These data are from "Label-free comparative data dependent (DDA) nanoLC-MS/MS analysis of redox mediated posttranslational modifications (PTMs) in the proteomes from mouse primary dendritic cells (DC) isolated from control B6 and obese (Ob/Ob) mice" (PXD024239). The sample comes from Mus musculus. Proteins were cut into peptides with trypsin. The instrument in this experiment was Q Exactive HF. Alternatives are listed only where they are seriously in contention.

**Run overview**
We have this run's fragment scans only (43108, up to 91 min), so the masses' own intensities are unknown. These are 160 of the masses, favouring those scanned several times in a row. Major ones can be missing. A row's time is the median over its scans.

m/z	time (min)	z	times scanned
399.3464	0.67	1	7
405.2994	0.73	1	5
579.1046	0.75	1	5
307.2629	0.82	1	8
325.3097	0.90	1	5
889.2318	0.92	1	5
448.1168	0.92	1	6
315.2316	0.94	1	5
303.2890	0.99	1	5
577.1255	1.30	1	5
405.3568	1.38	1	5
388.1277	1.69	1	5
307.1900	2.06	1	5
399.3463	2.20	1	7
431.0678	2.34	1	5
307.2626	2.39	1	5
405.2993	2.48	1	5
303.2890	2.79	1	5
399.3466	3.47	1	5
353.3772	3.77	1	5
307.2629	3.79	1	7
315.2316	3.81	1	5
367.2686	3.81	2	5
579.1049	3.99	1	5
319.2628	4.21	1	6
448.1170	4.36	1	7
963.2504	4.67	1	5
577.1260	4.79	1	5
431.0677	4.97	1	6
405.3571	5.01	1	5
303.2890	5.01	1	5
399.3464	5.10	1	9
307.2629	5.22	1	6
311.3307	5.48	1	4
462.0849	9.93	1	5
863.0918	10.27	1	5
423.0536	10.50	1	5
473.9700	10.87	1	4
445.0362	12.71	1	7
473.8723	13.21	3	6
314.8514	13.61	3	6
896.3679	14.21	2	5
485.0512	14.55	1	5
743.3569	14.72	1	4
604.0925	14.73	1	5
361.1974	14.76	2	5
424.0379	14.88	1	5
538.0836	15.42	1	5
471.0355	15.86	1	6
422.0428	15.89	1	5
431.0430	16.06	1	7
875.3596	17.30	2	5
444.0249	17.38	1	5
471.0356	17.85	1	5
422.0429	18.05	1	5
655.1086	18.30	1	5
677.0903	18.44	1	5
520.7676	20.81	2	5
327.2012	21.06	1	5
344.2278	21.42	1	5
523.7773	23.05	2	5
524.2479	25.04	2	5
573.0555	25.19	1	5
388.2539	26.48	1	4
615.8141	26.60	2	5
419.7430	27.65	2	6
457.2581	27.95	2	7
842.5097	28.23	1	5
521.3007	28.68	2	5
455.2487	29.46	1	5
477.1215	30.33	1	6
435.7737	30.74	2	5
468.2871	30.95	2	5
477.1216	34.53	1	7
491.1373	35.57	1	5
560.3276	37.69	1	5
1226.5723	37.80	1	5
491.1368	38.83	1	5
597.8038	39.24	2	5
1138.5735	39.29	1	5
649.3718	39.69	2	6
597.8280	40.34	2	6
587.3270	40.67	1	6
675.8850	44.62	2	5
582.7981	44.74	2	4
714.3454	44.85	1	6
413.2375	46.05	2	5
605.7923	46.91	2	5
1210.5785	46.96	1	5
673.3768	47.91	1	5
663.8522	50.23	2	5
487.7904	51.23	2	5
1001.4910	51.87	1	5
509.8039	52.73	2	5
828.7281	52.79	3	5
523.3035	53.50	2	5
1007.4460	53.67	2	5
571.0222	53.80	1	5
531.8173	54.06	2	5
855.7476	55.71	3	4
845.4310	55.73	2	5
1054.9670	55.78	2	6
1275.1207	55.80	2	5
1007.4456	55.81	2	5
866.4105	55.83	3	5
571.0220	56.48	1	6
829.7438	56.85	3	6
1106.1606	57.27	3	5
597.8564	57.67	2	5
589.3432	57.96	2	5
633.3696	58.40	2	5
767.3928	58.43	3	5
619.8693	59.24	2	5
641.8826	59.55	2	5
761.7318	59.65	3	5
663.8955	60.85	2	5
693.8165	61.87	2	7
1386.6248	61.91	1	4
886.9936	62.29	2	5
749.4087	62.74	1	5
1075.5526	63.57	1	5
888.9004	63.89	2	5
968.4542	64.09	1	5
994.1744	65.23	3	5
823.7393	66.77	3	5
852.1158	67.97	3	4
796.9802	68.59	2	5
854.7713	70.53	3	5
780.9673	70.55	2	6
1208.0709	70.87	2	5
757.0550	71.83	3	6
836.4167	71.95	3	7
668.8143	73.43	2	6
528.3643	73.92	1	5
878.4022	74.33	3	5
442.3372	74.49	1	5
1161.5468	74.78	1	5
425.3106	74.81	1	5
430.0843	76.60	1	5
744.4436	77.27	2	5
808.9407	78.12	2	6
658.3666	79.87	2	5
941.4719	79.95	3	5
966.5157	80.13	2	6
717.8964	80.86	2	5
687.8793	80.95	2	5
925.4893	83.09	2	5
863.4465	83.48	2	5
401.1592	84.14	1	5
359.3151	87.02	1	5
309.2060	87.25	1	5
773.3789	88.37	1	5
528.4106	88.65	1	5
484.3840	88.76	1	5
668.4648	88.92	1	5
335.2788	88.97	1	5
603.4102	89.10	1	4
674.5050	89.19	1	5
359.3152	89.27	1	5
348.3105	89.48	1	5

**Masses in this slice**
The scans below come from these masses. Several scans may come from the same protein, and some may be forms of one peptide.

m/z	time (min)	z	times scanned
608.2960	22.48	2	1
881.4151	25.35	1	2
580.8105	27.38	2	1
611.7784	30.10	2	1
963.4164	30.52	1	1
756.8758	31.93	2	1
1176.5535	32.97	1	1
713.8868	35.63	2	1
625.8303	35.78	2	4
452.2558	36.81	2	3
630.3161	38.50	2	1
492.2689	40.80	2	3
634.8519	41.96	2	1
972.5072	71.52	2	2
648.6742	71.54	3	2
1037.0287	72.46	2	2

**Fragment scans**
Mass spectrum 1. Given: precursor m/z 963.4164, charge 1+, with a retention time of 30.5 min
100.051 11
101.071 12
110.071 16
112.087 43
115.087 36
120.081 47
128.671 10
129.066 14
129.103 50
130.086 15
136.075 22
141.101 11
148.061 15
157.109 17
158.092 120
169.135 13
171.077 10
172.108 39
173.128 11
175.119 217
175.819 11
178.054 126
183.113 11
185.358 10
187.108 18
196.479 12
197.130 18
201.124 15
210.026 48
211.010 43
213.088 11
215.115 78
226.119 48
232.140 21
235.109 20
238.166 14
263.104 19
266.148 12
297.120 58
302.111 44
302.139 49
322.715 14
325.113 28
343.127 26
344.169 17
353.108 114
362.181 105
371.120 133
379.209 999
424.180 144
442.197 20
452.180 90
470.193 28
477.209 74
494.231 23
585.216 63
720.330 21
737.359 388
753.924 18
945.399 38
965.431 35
Marked peaks:
  175.12 y1 +R
  232.14 y2 +G
  379.21 y3 +F
  494.23 y4 +D
  737.36 y7 +GSV
  371.12 b4
  470.19 b5 +V
  585.22 b6 +D
  157.11 y1-H2O
  477.21 y4-NH3
  720.33 y7-NH3
  353.11 b4-H2O
  452.18 b5-H2O
  343.13 a4
  945.40 p-H2O
  187.11 internal SV
  235.11 internal DF-CO
  263.10 internal DF
  101.07 immonium Q
  112.09 immonium R-NH3
  120.08 immonium F
Peptide matches:
1) [-17.0265]-QDGSVDFGR	99%

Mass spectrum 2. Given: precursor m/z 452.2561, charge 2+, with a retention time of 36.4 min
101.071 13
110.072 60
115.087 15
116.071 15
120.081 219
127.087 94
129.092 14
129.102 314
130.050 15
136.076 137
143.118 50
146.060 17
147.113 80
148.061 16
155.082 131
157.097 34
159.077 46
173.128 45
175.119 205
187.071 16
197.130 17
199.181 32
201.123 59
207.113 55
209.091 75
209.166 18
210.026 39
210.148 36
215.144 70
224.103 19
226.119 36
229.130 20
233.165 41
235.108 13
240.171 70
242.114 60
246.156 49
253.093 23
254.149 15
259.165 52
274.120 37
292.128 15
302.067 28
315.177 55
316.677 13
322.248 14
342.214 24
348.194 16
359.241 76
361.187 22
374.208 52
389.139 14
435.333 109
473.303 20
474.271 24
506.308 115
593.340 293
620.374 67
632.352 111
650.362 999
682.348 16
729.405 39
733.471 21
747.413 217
Marked peaks:
  175.12 y1 +R
  246.16 y2 +A
  359.24 y3 +L
  506.31 y4 +F
  593.34 y5 +S
  650.36 y6 +G
  747.41 y7 +P
  374.21 y7²⁺
  157.10 b2 +GV
  254.15 b3 +P
  229.13 y2-NH3
  342.21 y3-NH3
  632.35 y6-H2O
  316.68 y6-H2O²⁺
  129.10 a2
  127.09 internal PG-CO
  155.08 internal PG
  197.13 internal VP
  207.11 internal SF-CO
  224.10 internal PGS-H2O
  235.11 internal SF
  242.11 internal PGS
  274.12 internal GSF-H2O
  292.13 internal GSF
  348.19 internal SFL
  120.08 immonium F
Peptide matches:
1) GVPGSFLAR	99%

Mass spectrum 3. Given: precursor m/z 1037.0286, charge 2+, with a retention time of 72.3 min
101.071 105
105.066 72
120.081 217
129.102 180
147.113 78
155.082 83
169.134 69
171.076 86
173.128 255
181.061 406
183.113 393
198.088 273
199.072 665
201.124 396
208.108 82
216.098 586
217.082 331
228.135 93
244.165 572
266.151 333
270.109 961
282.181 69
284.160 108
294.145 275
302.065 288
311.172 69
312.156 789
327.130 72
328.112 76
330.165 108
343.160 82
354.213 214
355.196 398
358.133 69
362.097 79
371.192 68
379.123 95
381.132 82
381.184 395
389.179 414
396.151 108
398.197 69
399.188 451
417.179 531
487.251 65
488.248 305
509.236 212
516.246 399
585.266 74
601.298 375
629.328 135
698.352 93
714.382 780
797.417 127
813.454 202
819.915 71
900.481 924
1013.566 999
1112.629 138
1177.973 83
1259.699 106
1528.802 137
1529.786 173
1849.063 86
Marked peaks:
  147.11 y1 +K
  244.17 y2 +P
  487.25 y4 +DQ
  601.30 y5 +N
  714.38 y6 +L
  813.45 y7 +V
  900.48 y8 +S
  1013.57 y9 +L
  1112.63 y10 +V
  1259.70 y11 +F
  1528.80 y14 +PGD
  217.08 b2 +ES
  330.17 b3 +L
  129.10 y1-H2O
  354.21 y3-H2O
  355.20 y3-NH3
  199.07 b2-H2O
  312.16 b3-H2O
  399.19 b4-H2O
  155.08 internal PG
  173.13 internal SL-CO
  183.11 internal SL-H2O
  198.09 internal SQ-H2O
  201.12 internal SL
  216.10 internal SQ
  228.14 internal LN
  270.11 internal PGD
  343.16 internal LND
  417.18 internal PGDF
  516.25 internal PGDFV
  629.33 internal PGDFVL
  101.07 immonium Q
  120.08 immonium F
Peptide matches:
1) ESLSQPGDFVLSVLNDQPK	99%

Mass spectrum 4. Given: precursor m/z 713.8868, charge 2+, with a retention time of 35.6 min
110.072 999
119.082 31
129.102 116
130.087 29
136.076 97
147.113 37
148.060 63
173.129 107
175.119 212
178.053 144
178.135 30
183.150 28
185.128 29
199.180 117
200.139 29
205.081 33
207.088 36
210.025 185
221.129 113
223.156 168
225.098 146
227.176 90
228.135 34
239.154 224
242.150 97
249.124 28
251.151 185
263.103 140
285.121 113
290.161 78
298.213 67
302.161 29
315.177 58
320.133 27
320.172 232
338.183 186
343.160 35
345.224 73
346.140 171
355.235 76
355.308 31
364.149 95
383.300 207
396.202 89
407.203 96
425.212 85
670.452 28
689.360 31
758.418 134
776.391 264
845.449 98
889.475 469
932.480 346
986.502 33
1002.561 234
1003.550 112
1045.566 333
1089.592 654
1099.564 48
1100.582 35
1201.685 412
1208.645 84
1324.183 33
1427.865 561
Marked peaks:
  175.12 y1 +R
  345.22 y3 +AV
  689.36 y6 +NTE
  776.39 y7 +S
  889.48 y8 +I
  1002.56 y9 +I
  1089.59 y10 +S
  338.18 b3 +SLH
  425.21 b4 +S
  1208.65 y11-H2O
  320.17 b3-H2O
  407.20 b4-H2O
  173.13 a2
  199.18 internal II-CO
  207.09 internal HS-H2O
  223.16 internal LH-CO
  225.10 internal HS
  227.18 internal II
  251.15 internal LH
  110.07 immonium H
Peptide matches:
1) SLHSIISNTEAVR	99%

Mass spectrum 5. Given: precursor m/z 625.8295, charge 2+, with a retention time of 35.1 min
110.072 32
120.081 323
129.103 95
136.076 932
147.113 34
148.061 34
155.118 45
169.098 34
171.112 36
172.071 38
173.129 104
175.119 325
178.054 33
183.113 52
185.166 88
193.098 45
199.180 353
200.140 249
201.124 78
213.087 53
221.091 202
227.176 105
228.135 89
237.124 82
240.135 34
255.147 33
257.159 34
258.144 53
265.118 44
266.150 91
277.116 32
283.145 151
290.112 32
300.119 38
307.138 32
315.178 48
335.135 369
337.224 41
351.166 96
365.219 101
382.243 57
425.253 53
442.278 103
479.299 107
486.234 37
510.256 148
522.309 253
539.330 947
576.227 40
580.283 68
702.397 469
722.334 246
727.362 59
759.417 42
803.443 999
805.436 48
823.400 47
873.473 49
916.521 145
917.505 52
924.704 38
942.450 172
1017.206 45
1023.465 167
Marked peaks:
  175.12 y1 +R
  442.28 y4 +PAV
  539.33 y5 +P
  702.40 y6 +Y
  803.44 y7 +T
  916.52 y8 +I
  221.09 b2 +YG
  335.14 b3 +N
  257.16 y2-NH3
  425.25 y4-NH3
  522.31 y5-NH3
  193.10 a2
  307.14 a3
  169.10 internal PA
  171.11 internal AV
  172.07 internal GN
  200.14 internal NI-CO
  228.14 internal NI
  237.12 internal TY-CO
  265.12 internal TY
  266.15 internal PPA
  365.22 internal PPAV
  136.08 immonium Y
Peptide matches:
1) YGNITYPPAVR	99%

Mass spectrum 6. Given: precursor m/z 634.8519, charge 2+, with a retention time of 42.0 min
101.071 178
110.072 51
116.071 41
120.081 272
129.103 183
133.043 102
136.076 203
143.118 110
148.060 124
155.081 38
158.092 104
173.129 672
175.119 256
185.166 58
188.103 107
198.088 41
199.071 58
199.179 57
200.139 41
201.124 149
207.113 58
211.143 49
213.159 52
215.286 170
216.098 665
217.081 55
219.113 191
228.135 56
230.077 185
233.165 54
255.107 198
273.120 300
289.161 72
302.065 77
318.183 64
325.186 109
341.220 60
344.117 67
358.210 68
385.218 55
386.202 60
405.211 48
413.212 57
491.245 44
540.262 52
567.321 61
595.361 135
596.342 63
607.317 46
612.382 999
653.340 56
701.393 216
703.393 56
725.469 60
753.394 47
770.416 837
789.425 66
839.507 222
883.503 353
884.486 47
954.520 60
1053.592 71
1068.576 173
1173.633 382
Marked peaks:
  175.12 y1 +R
  612.38 y5
  725.47 y6 +I
  839.51 y7 +N
  954.52 y8 +D
  1068.58 y9 +N
  201.12 b2 +TV
  158.09 y1-NH3
  385.22 y3-NH3
  595.36 y5-NH3
  173.13 a2
  325.19 internal NIP
  341.22 internal LNL
Peptide matches:
1) TVNDNIPLNLR	99%

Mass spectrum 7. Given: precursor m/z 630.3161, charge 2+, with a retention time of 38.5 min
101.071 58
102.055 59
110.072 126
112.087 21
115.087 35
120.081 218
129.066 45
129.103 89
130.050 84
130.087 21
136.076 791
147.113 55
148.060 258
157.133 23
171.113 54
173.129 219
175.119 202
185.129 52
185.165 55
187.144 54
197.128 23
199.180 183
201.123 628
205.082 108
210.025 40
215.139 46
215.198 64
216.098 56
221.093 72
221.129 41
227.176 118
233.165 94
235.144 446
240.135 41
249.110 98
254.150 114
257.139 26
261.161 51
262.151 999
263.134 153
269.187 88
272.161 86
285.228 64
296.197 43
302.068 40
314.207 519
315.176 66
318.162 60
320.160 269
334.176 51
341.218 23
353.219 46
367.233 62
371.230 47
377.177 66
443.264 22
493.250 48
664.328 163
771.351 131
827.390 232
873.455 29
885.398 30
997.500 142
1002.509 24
Marked peaks:
  175.12 y1 +R
  262.15 y2 +S
  377.18 y3 +N[+0.9840]
  664.33 y6 +SVT
  827.39 y7 +Y
  997.50 y9 +GL
  320.16 b3 +VYG
  235.14 a2
  171.11 internal GL
  173.13 internal VT-CO
  201.12 internal VT
  221.09 internal YG
  334.18 internal YGL
  112.09 immonium R-NH3
  136.08 immonium Y
Peptide matches:
1) VYGLYSVTN[+0.9840]SR	99%

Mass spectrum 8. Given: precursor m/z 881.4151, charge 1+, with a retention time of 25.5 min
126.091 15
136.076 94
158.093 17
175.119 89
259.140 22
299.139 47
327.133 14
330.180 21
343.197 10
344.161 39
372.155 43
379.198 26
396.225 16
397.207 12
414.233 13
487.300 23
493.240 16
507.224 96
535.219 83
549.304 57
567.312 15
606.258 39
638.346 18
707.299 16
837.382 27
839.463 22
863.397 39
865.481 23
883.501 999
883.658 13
Marked peaks:
  175.12 y1 +R
  372.16 b3 +[-17.0265]-QPY
  535.22 b4 +Y
  606.26 b5 +A
  707.30 b6 +T
  493.24 y4-NH3
  344.16 a3
  507.22 a4
  863.40 p-H2O
  136.08 immonium Y
Peptide matches:
1) [-17.0265]-QPYYATR	99%

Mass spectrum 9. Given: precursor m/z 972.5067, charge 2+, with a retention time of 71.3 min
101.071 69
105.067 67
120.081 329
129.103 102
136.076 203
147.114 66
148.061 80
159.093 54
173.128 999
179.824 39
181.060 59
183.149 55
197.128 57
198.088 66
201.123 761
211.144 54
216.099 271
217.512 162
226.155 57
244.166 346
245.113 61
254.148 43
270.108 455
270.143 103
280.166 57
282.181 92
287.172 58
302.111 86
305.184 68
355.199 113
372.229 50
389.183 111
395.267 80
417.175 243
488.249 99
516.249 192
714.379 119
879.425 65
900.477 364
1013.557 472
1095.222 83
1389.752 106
Compared with scan 3, this peptide measures about 129.04 Da lighter. Recurring here: that scan's y1, y2, y6, y8 and y9. Shifted by that mass: that scan's b3 to 201.12 (b2 here).
Marked peaks:
  147.11 y1 +K
  244.17 y2 +P
  372.23 y3 +Q
  714.38 y6 +LND
  900.48 y8 +SV
  1013.56 y9 +L
  201.12 b2 +SL
  129.10 y1-H2O
  226.16 y2-H2O
  355.20 y3-NH3
  270.14 b3-H2O
  173.13 a2
  198.09 internal SQ-H2O
  216.10 internal SQ
  270.11 internal PGD
  417.18 internal PGDF
  516.25 internal PGDFV
  101.07 immonium Q
  120.08 immonium F
Peptide matches:
1) SLSQPGDFVLSVLNDQPK	90%

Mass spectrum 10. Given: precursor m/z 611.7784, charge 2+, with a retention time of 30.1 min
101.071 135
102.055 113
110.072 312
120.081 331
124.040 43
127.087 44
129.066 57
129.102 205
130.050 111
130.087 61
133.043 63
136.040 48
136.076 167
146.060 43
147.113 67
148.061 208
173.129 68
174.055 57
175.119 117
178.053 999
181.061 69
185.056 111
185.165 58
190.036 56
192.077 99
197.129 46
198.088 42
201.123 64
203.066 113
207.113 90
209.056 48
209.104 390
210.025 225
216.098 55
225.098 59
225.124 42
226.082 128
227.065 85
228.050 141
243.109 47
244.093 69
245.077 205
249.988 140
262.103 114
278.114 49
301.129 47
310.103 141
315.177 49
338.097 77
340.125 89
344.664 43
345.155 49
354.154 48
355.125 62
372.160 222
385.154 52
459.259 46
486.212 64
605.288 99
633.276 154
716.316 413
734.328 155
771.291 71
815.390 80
Marked peaks:
  148.06 y1 +E
  262.10 y2 +N
  209.10 b2 +AH
  372.16 b3 +Y
  486.21 b5 +GG
  633.28 b6 +F
  734.33 b7 +T
  130.05 y1-H2O
  244.09 y2-H2O
  245.08 y2-NH3
  354.15 b3-H2O
  716.32 b7-H2O
  815.39 b8-H2O
  605.29 a6
  278.11 internal YGG
  101.07 immonium Q
  102.06 immonium E
  110.07 immonium H
  120.08 immonium F
  136.08 immonium Y
Peptide matches:
1) AHYGGFTVQNE	99%

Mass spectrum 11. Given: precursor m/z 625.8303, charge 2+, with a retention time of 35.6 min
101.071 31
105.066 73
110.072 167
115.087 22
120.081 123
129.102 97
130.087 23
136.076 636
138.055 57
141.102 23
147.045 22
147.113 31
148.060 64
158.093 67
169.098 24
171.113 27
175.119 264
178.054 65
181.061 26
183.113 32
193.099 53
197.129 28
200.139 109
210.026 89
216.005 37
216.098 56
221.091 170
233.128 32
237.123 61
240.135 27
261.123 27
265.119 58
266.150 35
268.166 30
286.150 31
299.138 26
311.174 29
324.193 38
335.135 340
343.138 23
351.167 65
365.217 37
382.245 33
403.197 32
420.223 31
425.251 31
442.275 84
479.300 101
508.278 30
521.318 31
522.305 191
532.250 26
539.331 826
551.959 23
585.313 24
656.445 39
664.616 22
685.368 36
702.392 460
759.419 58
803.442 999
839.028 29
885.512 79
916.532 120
The same precursor as scan 5 and at about the same time. Recurring here: that scan's b2, b3, y1, y4, y5, y6, y7 and y8.
Marked peaks:
  175.12 y1 +R
  442.28 y4 +PAV
  539.33 y5 +P
  702.39 y6 +Y
  803.44 y7 +T
  916.53 y8 +I
  221.09 b2 +YG
  335.14 b3 +N
  158.09 y1-NH3
  425.25 y4-NH3
  522.31 y5-NH3
  685.37 y6-NH3
  193.10 a2
  141.10 internal PA-CO
  169.10 internal PA
  171.11 internal AV
  233.13 internal YP-CO
  237.12 internal TY-CO
  261.12 internal YP
  265.12 internal TY
  266.15 internal PPA
  268.17 internal PAV
  365.22 internal PPAV
  136.08 immonium Y
Peptide matches:
1) YGNITYPPAVR	99%

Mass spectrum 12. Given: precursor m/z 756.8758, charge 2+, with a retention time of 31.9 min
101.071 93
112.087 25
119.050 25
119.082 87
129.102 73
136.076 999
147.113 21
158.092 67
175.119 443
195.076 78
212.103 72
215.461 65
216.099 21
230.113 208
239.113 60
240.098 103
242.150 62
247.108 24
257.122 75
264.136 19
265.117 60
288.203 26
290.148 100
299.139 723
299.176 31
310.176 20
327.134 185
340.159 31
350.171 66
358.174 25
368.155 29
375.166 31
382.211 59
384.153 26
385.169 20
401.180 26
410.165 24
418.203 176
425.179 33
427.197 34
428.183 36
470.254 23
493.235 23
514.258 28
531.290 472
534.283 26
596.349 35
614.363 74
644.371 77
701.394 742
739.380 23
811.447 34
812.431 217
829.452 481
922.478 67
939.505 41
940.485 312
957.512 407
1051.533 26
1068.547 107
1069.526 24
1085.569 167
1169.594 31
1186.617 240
Marked peaks:
  175.12 y1 +R
  290.15 y2 +D
  418.20 y3 +Q
  531.29 y4 +L
  644.37 y5 +I
  701.39 y6 +G
  829.45 y7 +Q
  957.51 y8 +Q
  1085.57 y9 +Q
  1186.62 y10 +T
  327.13 b2 +YY
  428.18 b3 +T
  158.09 y1-NH3
  401.18 y3-NH3
  514.26 y4-NH3
  811.45 y7-H2O
  812.43 y7-NH3
  939.51 y8-H2O
  940.49 y8-NH3
  470.25 y8-H2O²⁺
  1068.55 y9-NH3
  534.28 y9-H2O²⁺
  1169.59 y10-NH3
  299.14 a2
  212.10 internal TQ-H2O
  230.11 internal TQ
  242.15 internal LQ
  247.11 internal YT-H2O
  257.12 internal QQ
  265.12 internal YT
  340.16 internal TQQ-H2O
  358.17 internal TQQ
  101.07 immonium Q
  112.09 immonium R-NH3
  136.08 immonium Y
Peptide matches:
1) YYTQQQGILQDR	99%

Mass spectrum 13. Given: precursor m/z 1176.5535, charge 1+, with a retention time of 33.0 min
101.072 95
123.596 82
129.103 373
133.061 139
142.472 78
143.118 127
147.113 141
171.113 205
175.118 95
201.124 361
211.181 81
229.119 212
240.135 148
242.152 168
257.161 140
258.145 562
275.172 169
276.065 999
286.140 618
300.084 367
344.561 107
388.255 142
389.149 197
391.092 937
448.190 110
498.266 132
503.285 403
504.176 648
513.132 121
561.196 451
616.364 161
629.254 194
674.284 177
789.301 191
Marked peaks:
  147.11 y1 +K
  275.17 y2 +Q
  388.26 y3 +I
  503.29 y4 +D
  616.36 y5 +I
  171.11 b2 +GL
  286.14 b3 +D
  561.20 b5 +C[+57.0215]D
  674.28 b6 +I
  789.30 b7 +D
  129.10 y1-H2O
  257.16 y2-H2O
  143.12 a2
  258.15 a3
  389.15 internal LDC[+57.0215]
  391.09 internal DC[+57.0215]D
  504.18 internal LDC[+57.0215]D
  101.07 immonium Q
Peptide matches:
1) GLDC[+57.0215]DIDIQK	99%

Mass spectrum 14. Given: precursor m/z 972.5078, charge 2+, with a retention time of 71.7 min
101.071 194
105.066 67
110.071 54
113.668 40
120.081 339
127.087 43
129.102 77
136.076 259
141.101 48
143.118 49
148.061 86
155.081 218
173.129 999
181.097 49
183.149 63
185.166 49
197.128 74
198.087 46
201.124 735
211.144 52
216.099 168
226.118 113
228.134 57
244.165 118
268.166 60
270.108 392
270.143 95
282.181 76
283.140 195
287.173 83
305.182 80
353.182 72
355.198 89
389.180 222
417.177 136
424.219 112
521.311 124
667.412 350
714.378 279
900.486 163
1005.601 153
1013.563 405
The same precursor as scan 9 and at about the same time. The peaks in common include scan 9's b2, y2, y6, y8 and y9.
Marked peaks:
  244.17 y2 +PK
  714.38 y6
  900.49 y8 +SV
  1013.56 y9 +L
  201.12 b2 +SL
  129.10 y1-H2O
  355.20 y3-NH3
  270.14 b3-H2O
  173.13 a2
  127.09 internal PG-CO
  155.08 internal PG
  198.09 internal SQ-H2O
  216.10 internal SQ
  226.12 internal QP
  228.13 internal LN
  270.11 internal PGD
  283.14 internal QPG
  417.18 internal PGDF
  101.07 immonium Q
  120.08 immonium F
Peptide matches:
1) SLSQPGDFVLSVLNDQPK	80%
2) another sequence or form	20%

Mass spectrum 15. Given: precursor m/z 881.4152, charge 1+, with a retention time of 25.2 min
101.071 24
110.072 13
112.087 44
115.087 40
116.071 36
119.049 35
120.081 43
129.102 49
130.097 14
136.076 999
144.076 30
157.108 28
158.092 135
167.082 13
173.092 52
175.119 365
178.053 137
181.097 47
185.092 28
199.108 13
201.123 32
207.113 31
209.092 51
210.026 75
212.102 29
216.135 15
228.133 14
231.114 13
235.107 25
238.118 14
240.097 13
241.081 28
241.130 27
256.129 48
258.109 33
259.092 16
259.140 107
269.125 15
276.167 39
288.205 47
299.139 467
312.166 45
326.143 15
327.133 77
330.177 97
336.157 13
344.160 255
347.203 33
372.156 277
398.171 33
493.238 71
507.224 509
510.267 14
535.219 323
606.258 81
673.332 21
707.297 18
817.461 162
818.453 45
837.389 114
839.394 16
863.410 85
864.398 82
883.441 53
The same precursor as scan 8 and at about the same time. The peaks in common include that scan's b3, b4, b5, b6 and y1.
Marked peaks:
  175.12 y1 +R
  276.17 y2 +T
  347.20 y3 +A
  510.27 y4 +Y
  673.33 y5 +Y
  209.09 b2 +[-17.0265]-QP
  372.16 b3 +Y
  535.22 b4 +Y
  606.26 b5 +A
  707.30 b6 +T
  157.11 y1-H2O
  493.24 y4-NH3
  181.10 a2
  344.16 a3
  507.22 a4
  863.41 p-H2O
  173.09 internal AT
  207.11 internal YA-CO
  235.11 internal YA
  299.14 internal YY-CO
  327.13 internal YY
  336.16 internal YAT
  398.17 internal YYA
  101.07 immonium Q
  112.09 immonium R-NH3
  136.08 immonium Y
Peptide matches:
1) [-17.0265]-QPYYATR	99%

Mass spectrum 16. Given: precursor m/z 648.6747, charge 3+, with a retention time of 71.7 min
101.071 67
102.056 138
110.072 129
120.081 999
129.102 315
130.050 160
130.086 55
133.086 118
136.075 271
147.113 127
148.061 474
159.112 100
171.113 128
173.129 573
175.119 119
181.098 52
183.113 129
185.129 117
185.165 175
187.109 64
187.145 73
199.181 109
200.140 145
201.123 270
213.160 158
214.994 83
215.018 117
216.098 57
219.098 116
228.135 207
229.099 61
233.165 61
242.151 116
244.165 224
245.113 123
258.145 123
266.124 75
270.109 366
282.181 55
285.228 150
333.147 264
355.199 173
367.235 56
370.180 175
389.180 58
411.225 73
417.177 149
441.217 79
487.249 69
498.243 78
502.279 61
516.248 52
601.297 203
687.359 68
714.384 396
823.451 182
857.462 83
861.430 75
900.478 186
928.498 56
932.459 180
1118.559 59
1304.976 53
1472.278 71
Same neutral mass as scan 9, in a different charge state and at about the same time. Recurring here: that scan's b2, y1, y2, y6 and y8.
Marked peaks:
  147.11 y1 +K
  244.17 y2 +P
  487.25 y4 +DQ
  601.30 y5 +N
  714.38 y6 +L
  900.48 y8 +SV
  201.12 b2 +SL
  129.10 y1-H2O
  130.09 y1-NH3
  355.20 y3-NH3
  183.11 b2-H2O
  173.13 a2
  270.11 internal PGD
  417.18 internal PGDF
  516.25 internal PGDFV
  101.07 immonium Q
  120.08 immonium F
Peptide matches:
1) SLSQPGDFVLSVLNDQPK	90%

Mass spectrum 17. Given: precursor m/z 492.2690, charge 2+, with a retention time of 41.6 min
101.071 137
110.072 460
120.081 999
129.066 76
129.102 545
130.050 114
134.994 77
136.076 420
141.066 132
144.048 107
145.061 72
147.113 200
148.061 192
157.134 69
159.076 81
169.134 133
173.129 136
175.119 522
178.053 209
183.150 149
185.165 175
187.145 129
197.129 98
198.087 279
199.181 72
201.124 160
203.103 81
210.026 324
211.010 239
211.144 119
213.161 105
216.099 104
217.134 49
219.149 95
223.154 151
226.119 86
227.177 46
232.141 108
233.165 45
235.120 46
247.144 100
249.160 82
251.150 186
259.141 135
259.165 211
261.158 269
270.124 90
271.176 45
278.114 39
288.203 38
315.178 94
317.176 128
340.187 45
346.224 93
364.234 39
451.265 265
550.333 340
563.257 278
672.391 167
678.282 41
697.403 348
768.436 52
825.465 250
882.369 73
Marked peaks:
  175.12 y1 +R
  288.20 y2 +L
  451.27 y3 +Y
  550.33 y4 +V
  697.40 y5 +F
  768.44 y6 +A
  825.47 y7 +G
  159.08 b2 +AS
  216.10 b3 +G
  271.18 y2-NH3
  141.07 b2-H2O
  198.09 b3-H2O
  120.08 immonium F
  136.08 immonium Y
Peptide matches:
1) ASGAFVYLR	99%

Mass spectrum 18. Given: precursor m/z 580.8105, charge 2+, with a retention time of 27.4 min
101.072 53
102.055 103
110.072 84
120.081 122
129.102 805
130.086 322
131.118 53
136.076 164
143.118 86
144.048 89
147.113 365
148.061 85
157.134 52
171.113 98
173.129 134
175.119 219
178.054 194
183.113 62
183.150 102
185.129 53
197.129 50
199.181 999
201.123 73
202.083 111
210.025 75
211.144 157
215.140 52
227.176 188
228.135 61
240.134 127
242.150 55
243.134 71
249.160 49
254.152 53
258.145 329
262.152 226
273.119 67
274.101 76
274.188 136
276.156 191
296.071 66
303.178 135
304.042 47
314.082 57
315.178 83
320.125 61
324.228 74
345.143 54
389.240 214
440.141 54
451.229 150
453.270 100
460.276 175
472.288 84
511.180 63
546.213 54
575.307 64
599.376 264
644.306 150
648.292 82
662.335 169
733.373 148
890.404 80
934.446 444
Marked peaks:
  147.11 y1 +K
  276.16 y2 +E
  389.24 y3 +L
  460.28 y4 +A
  575.31 y5 +D
  662.34 y6 +S
  733.37 y7 +A
  934.45 y9 +SN
  227.18 b2 +LI
  129.10 y1-H2O
  130.09 y1-NH3
  258.15 y2-H2O
  199.18 a2
  273.12 internal SNA
  274.10 internal ASD
  345.14 internal ASDA
  102.06 immonium E
Peptide matches:
1) LISNASDALEK	99%

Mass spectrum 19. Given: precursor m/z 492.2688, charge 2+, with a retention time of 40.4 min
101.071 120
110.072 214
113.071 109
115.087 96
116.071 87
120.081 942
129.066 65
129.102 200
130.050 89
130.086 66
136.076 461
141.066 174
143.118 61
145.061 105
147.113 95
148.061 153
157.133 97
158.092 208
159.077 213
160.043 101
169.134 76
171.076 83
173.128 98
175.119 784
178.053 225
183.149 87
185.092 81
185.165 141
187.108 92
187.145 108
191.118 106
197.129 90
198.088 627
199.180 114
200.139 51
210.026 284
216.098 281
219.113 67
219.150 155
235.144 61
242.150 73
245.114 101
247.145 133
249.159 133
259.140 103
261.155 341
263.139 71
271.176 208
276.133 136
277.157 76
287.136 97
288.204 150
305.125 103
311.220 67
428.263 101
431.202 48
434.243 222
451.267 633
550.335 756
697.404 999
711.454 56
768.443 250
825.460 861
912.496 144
The same precursor as scan 17. The peaks in common include that scan's b3, y1, y2, y3, y4, y5, y6 and y7.
Marked peaks:
  175.12 y1 +R
  288.20 y2 +L
  451.27 y3 +Y
  550.34 y4 +V
  697.40 y5 +F
  768.44 y6 +A
  825.46 y7 +G
  912.50 y8 +S
  159.08 b2 +AS
  216.10 b3 +G
  287.14 b4 +A
  158.09 y1-NH3
  271.18 y2-NH3
  434.24 y3-NH3
  141.07 b2-H2O
  198.09 b3-H2O
  259.14 a4
  101.07 internal GA-CO
  129.07 internal GA
  145.06 internal SG
  191.12 internal AF-CO
  219.11 internal AF
  219.15 internal FV-CO
  235.14 internal VY-CO
  247.15 internal FV
  249.16 internal YL-CO
  263.14 internal VY
  276.13 internal GAF
  277.16 internal YL
  120.08 immonium F
  136.08 immonium Y
Peptide matches:
1) ASGAFVYLR	99%

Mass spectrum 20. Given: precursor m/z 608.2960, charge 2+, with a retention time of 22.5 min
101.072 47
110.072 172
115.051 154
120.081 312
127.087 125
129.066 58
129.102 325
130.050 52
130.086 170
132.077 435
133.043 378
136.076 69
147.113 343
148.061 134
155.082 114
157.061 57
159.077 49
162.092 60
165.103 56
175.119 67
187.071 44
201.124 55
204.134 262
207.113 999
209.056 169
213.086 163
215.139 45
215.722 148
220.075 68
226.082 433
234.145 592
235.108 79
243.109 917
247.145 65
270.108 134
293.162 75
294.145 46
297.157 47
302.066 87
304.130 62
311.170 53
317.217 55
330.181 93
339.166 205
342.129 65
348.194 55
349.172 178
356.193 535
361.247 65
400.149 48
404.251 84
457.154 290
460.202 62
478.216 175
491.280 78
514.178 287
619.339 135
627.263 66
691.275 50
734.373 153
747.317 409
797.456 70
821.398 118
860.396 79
Marked peaks:
  147.11 y1 +K
  234.15 y2 +S
  349.17 y3 +N[+0.9840]
  478.22 y4 +E
  747.32 y7 +GPD
  860.40 y8 +L
  243.11 b2 +NQ
  356.19 b3 +L
  129.10 y1-H2O
  130.09 y1-NH3
  460.20 y4-H2O
  226.08 b2-NH3
  339.17 b3-NH3
  270.11 internal GPD
  342.13 internal PDE
  457.15 internal PDEN[+0.9840]
  101.07 immonium Q
Peptide matches:
1) NQLLGPDEN[+0.9840]SK	99%

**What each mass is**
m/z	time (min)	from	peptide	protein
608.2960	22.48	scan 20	NQLLGPDEN[+0.9840]SK	Ptpn6
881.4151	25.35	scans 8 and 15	[-17.0265]-QPYYATR	Ptpn6
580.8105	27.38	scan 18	LISNASDALEK	Trap1
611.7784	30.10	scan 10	AHYGGFTVQNE	Fgb
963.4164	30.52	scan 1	[-17.0265]-QDGSVDFGR	Fgb
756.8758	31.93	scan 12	YYTQQQGILQDR	Ptpn6
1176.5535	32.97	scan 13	GLDC[+57.0215]DIDIQK	Ptpn6
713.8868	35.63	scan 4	SLHSIISNTEAVR	Trap1
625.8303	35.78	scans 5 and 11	YGNITYPPAVR	Ptpn6
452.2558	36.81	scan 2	GVPGSFLAR	Ptpn6
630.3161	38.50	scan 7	VYGLYSVTN[+0.9840]SR	Ptpn6
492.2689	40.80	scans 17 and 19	ASGAFVYLR	Ptpn6
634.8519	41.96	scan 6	TVNDNIPLNLR	Fgb
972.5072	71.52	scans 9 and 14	SLSQPGDFVLSVLNDQPK	Ptpn6
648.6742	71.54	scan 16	SLSQPGDFVLSVLNDQPK	Ptpn6
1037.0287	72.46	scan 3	ESLSQPGDFVLSVLNDQPK	Ptpn6

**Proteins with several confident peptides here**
- Scans 1, 6 and 10: 3 peptides of Fibrinogen beta chain (Fgb, Q8K0E8). These scans cover residues 176-186, 276-284 and 344-354 of its 481 residues.
- Scans 2, 3, 5, 7, 8, 9, 11, 12, 13, 15, 16, 17, 19 and 20: 10 peptides of Tyrosine-protein phosphatase non-receptor type 6 (Ptpn6, P29351). These scans cover residues 22-30, 78-89, 137-155, 202-217, 309-319, 373-383, 477-486 and 536-546 of its 595 residues. Scan 14 may belong here too.
- Scans 4 and 18: 2 peptides of Heat shock protein 75 kDa, mitochondrial (Trap1, Q9CQN1). These scans cover residues 72-84 and 118-128 of its 706 residues.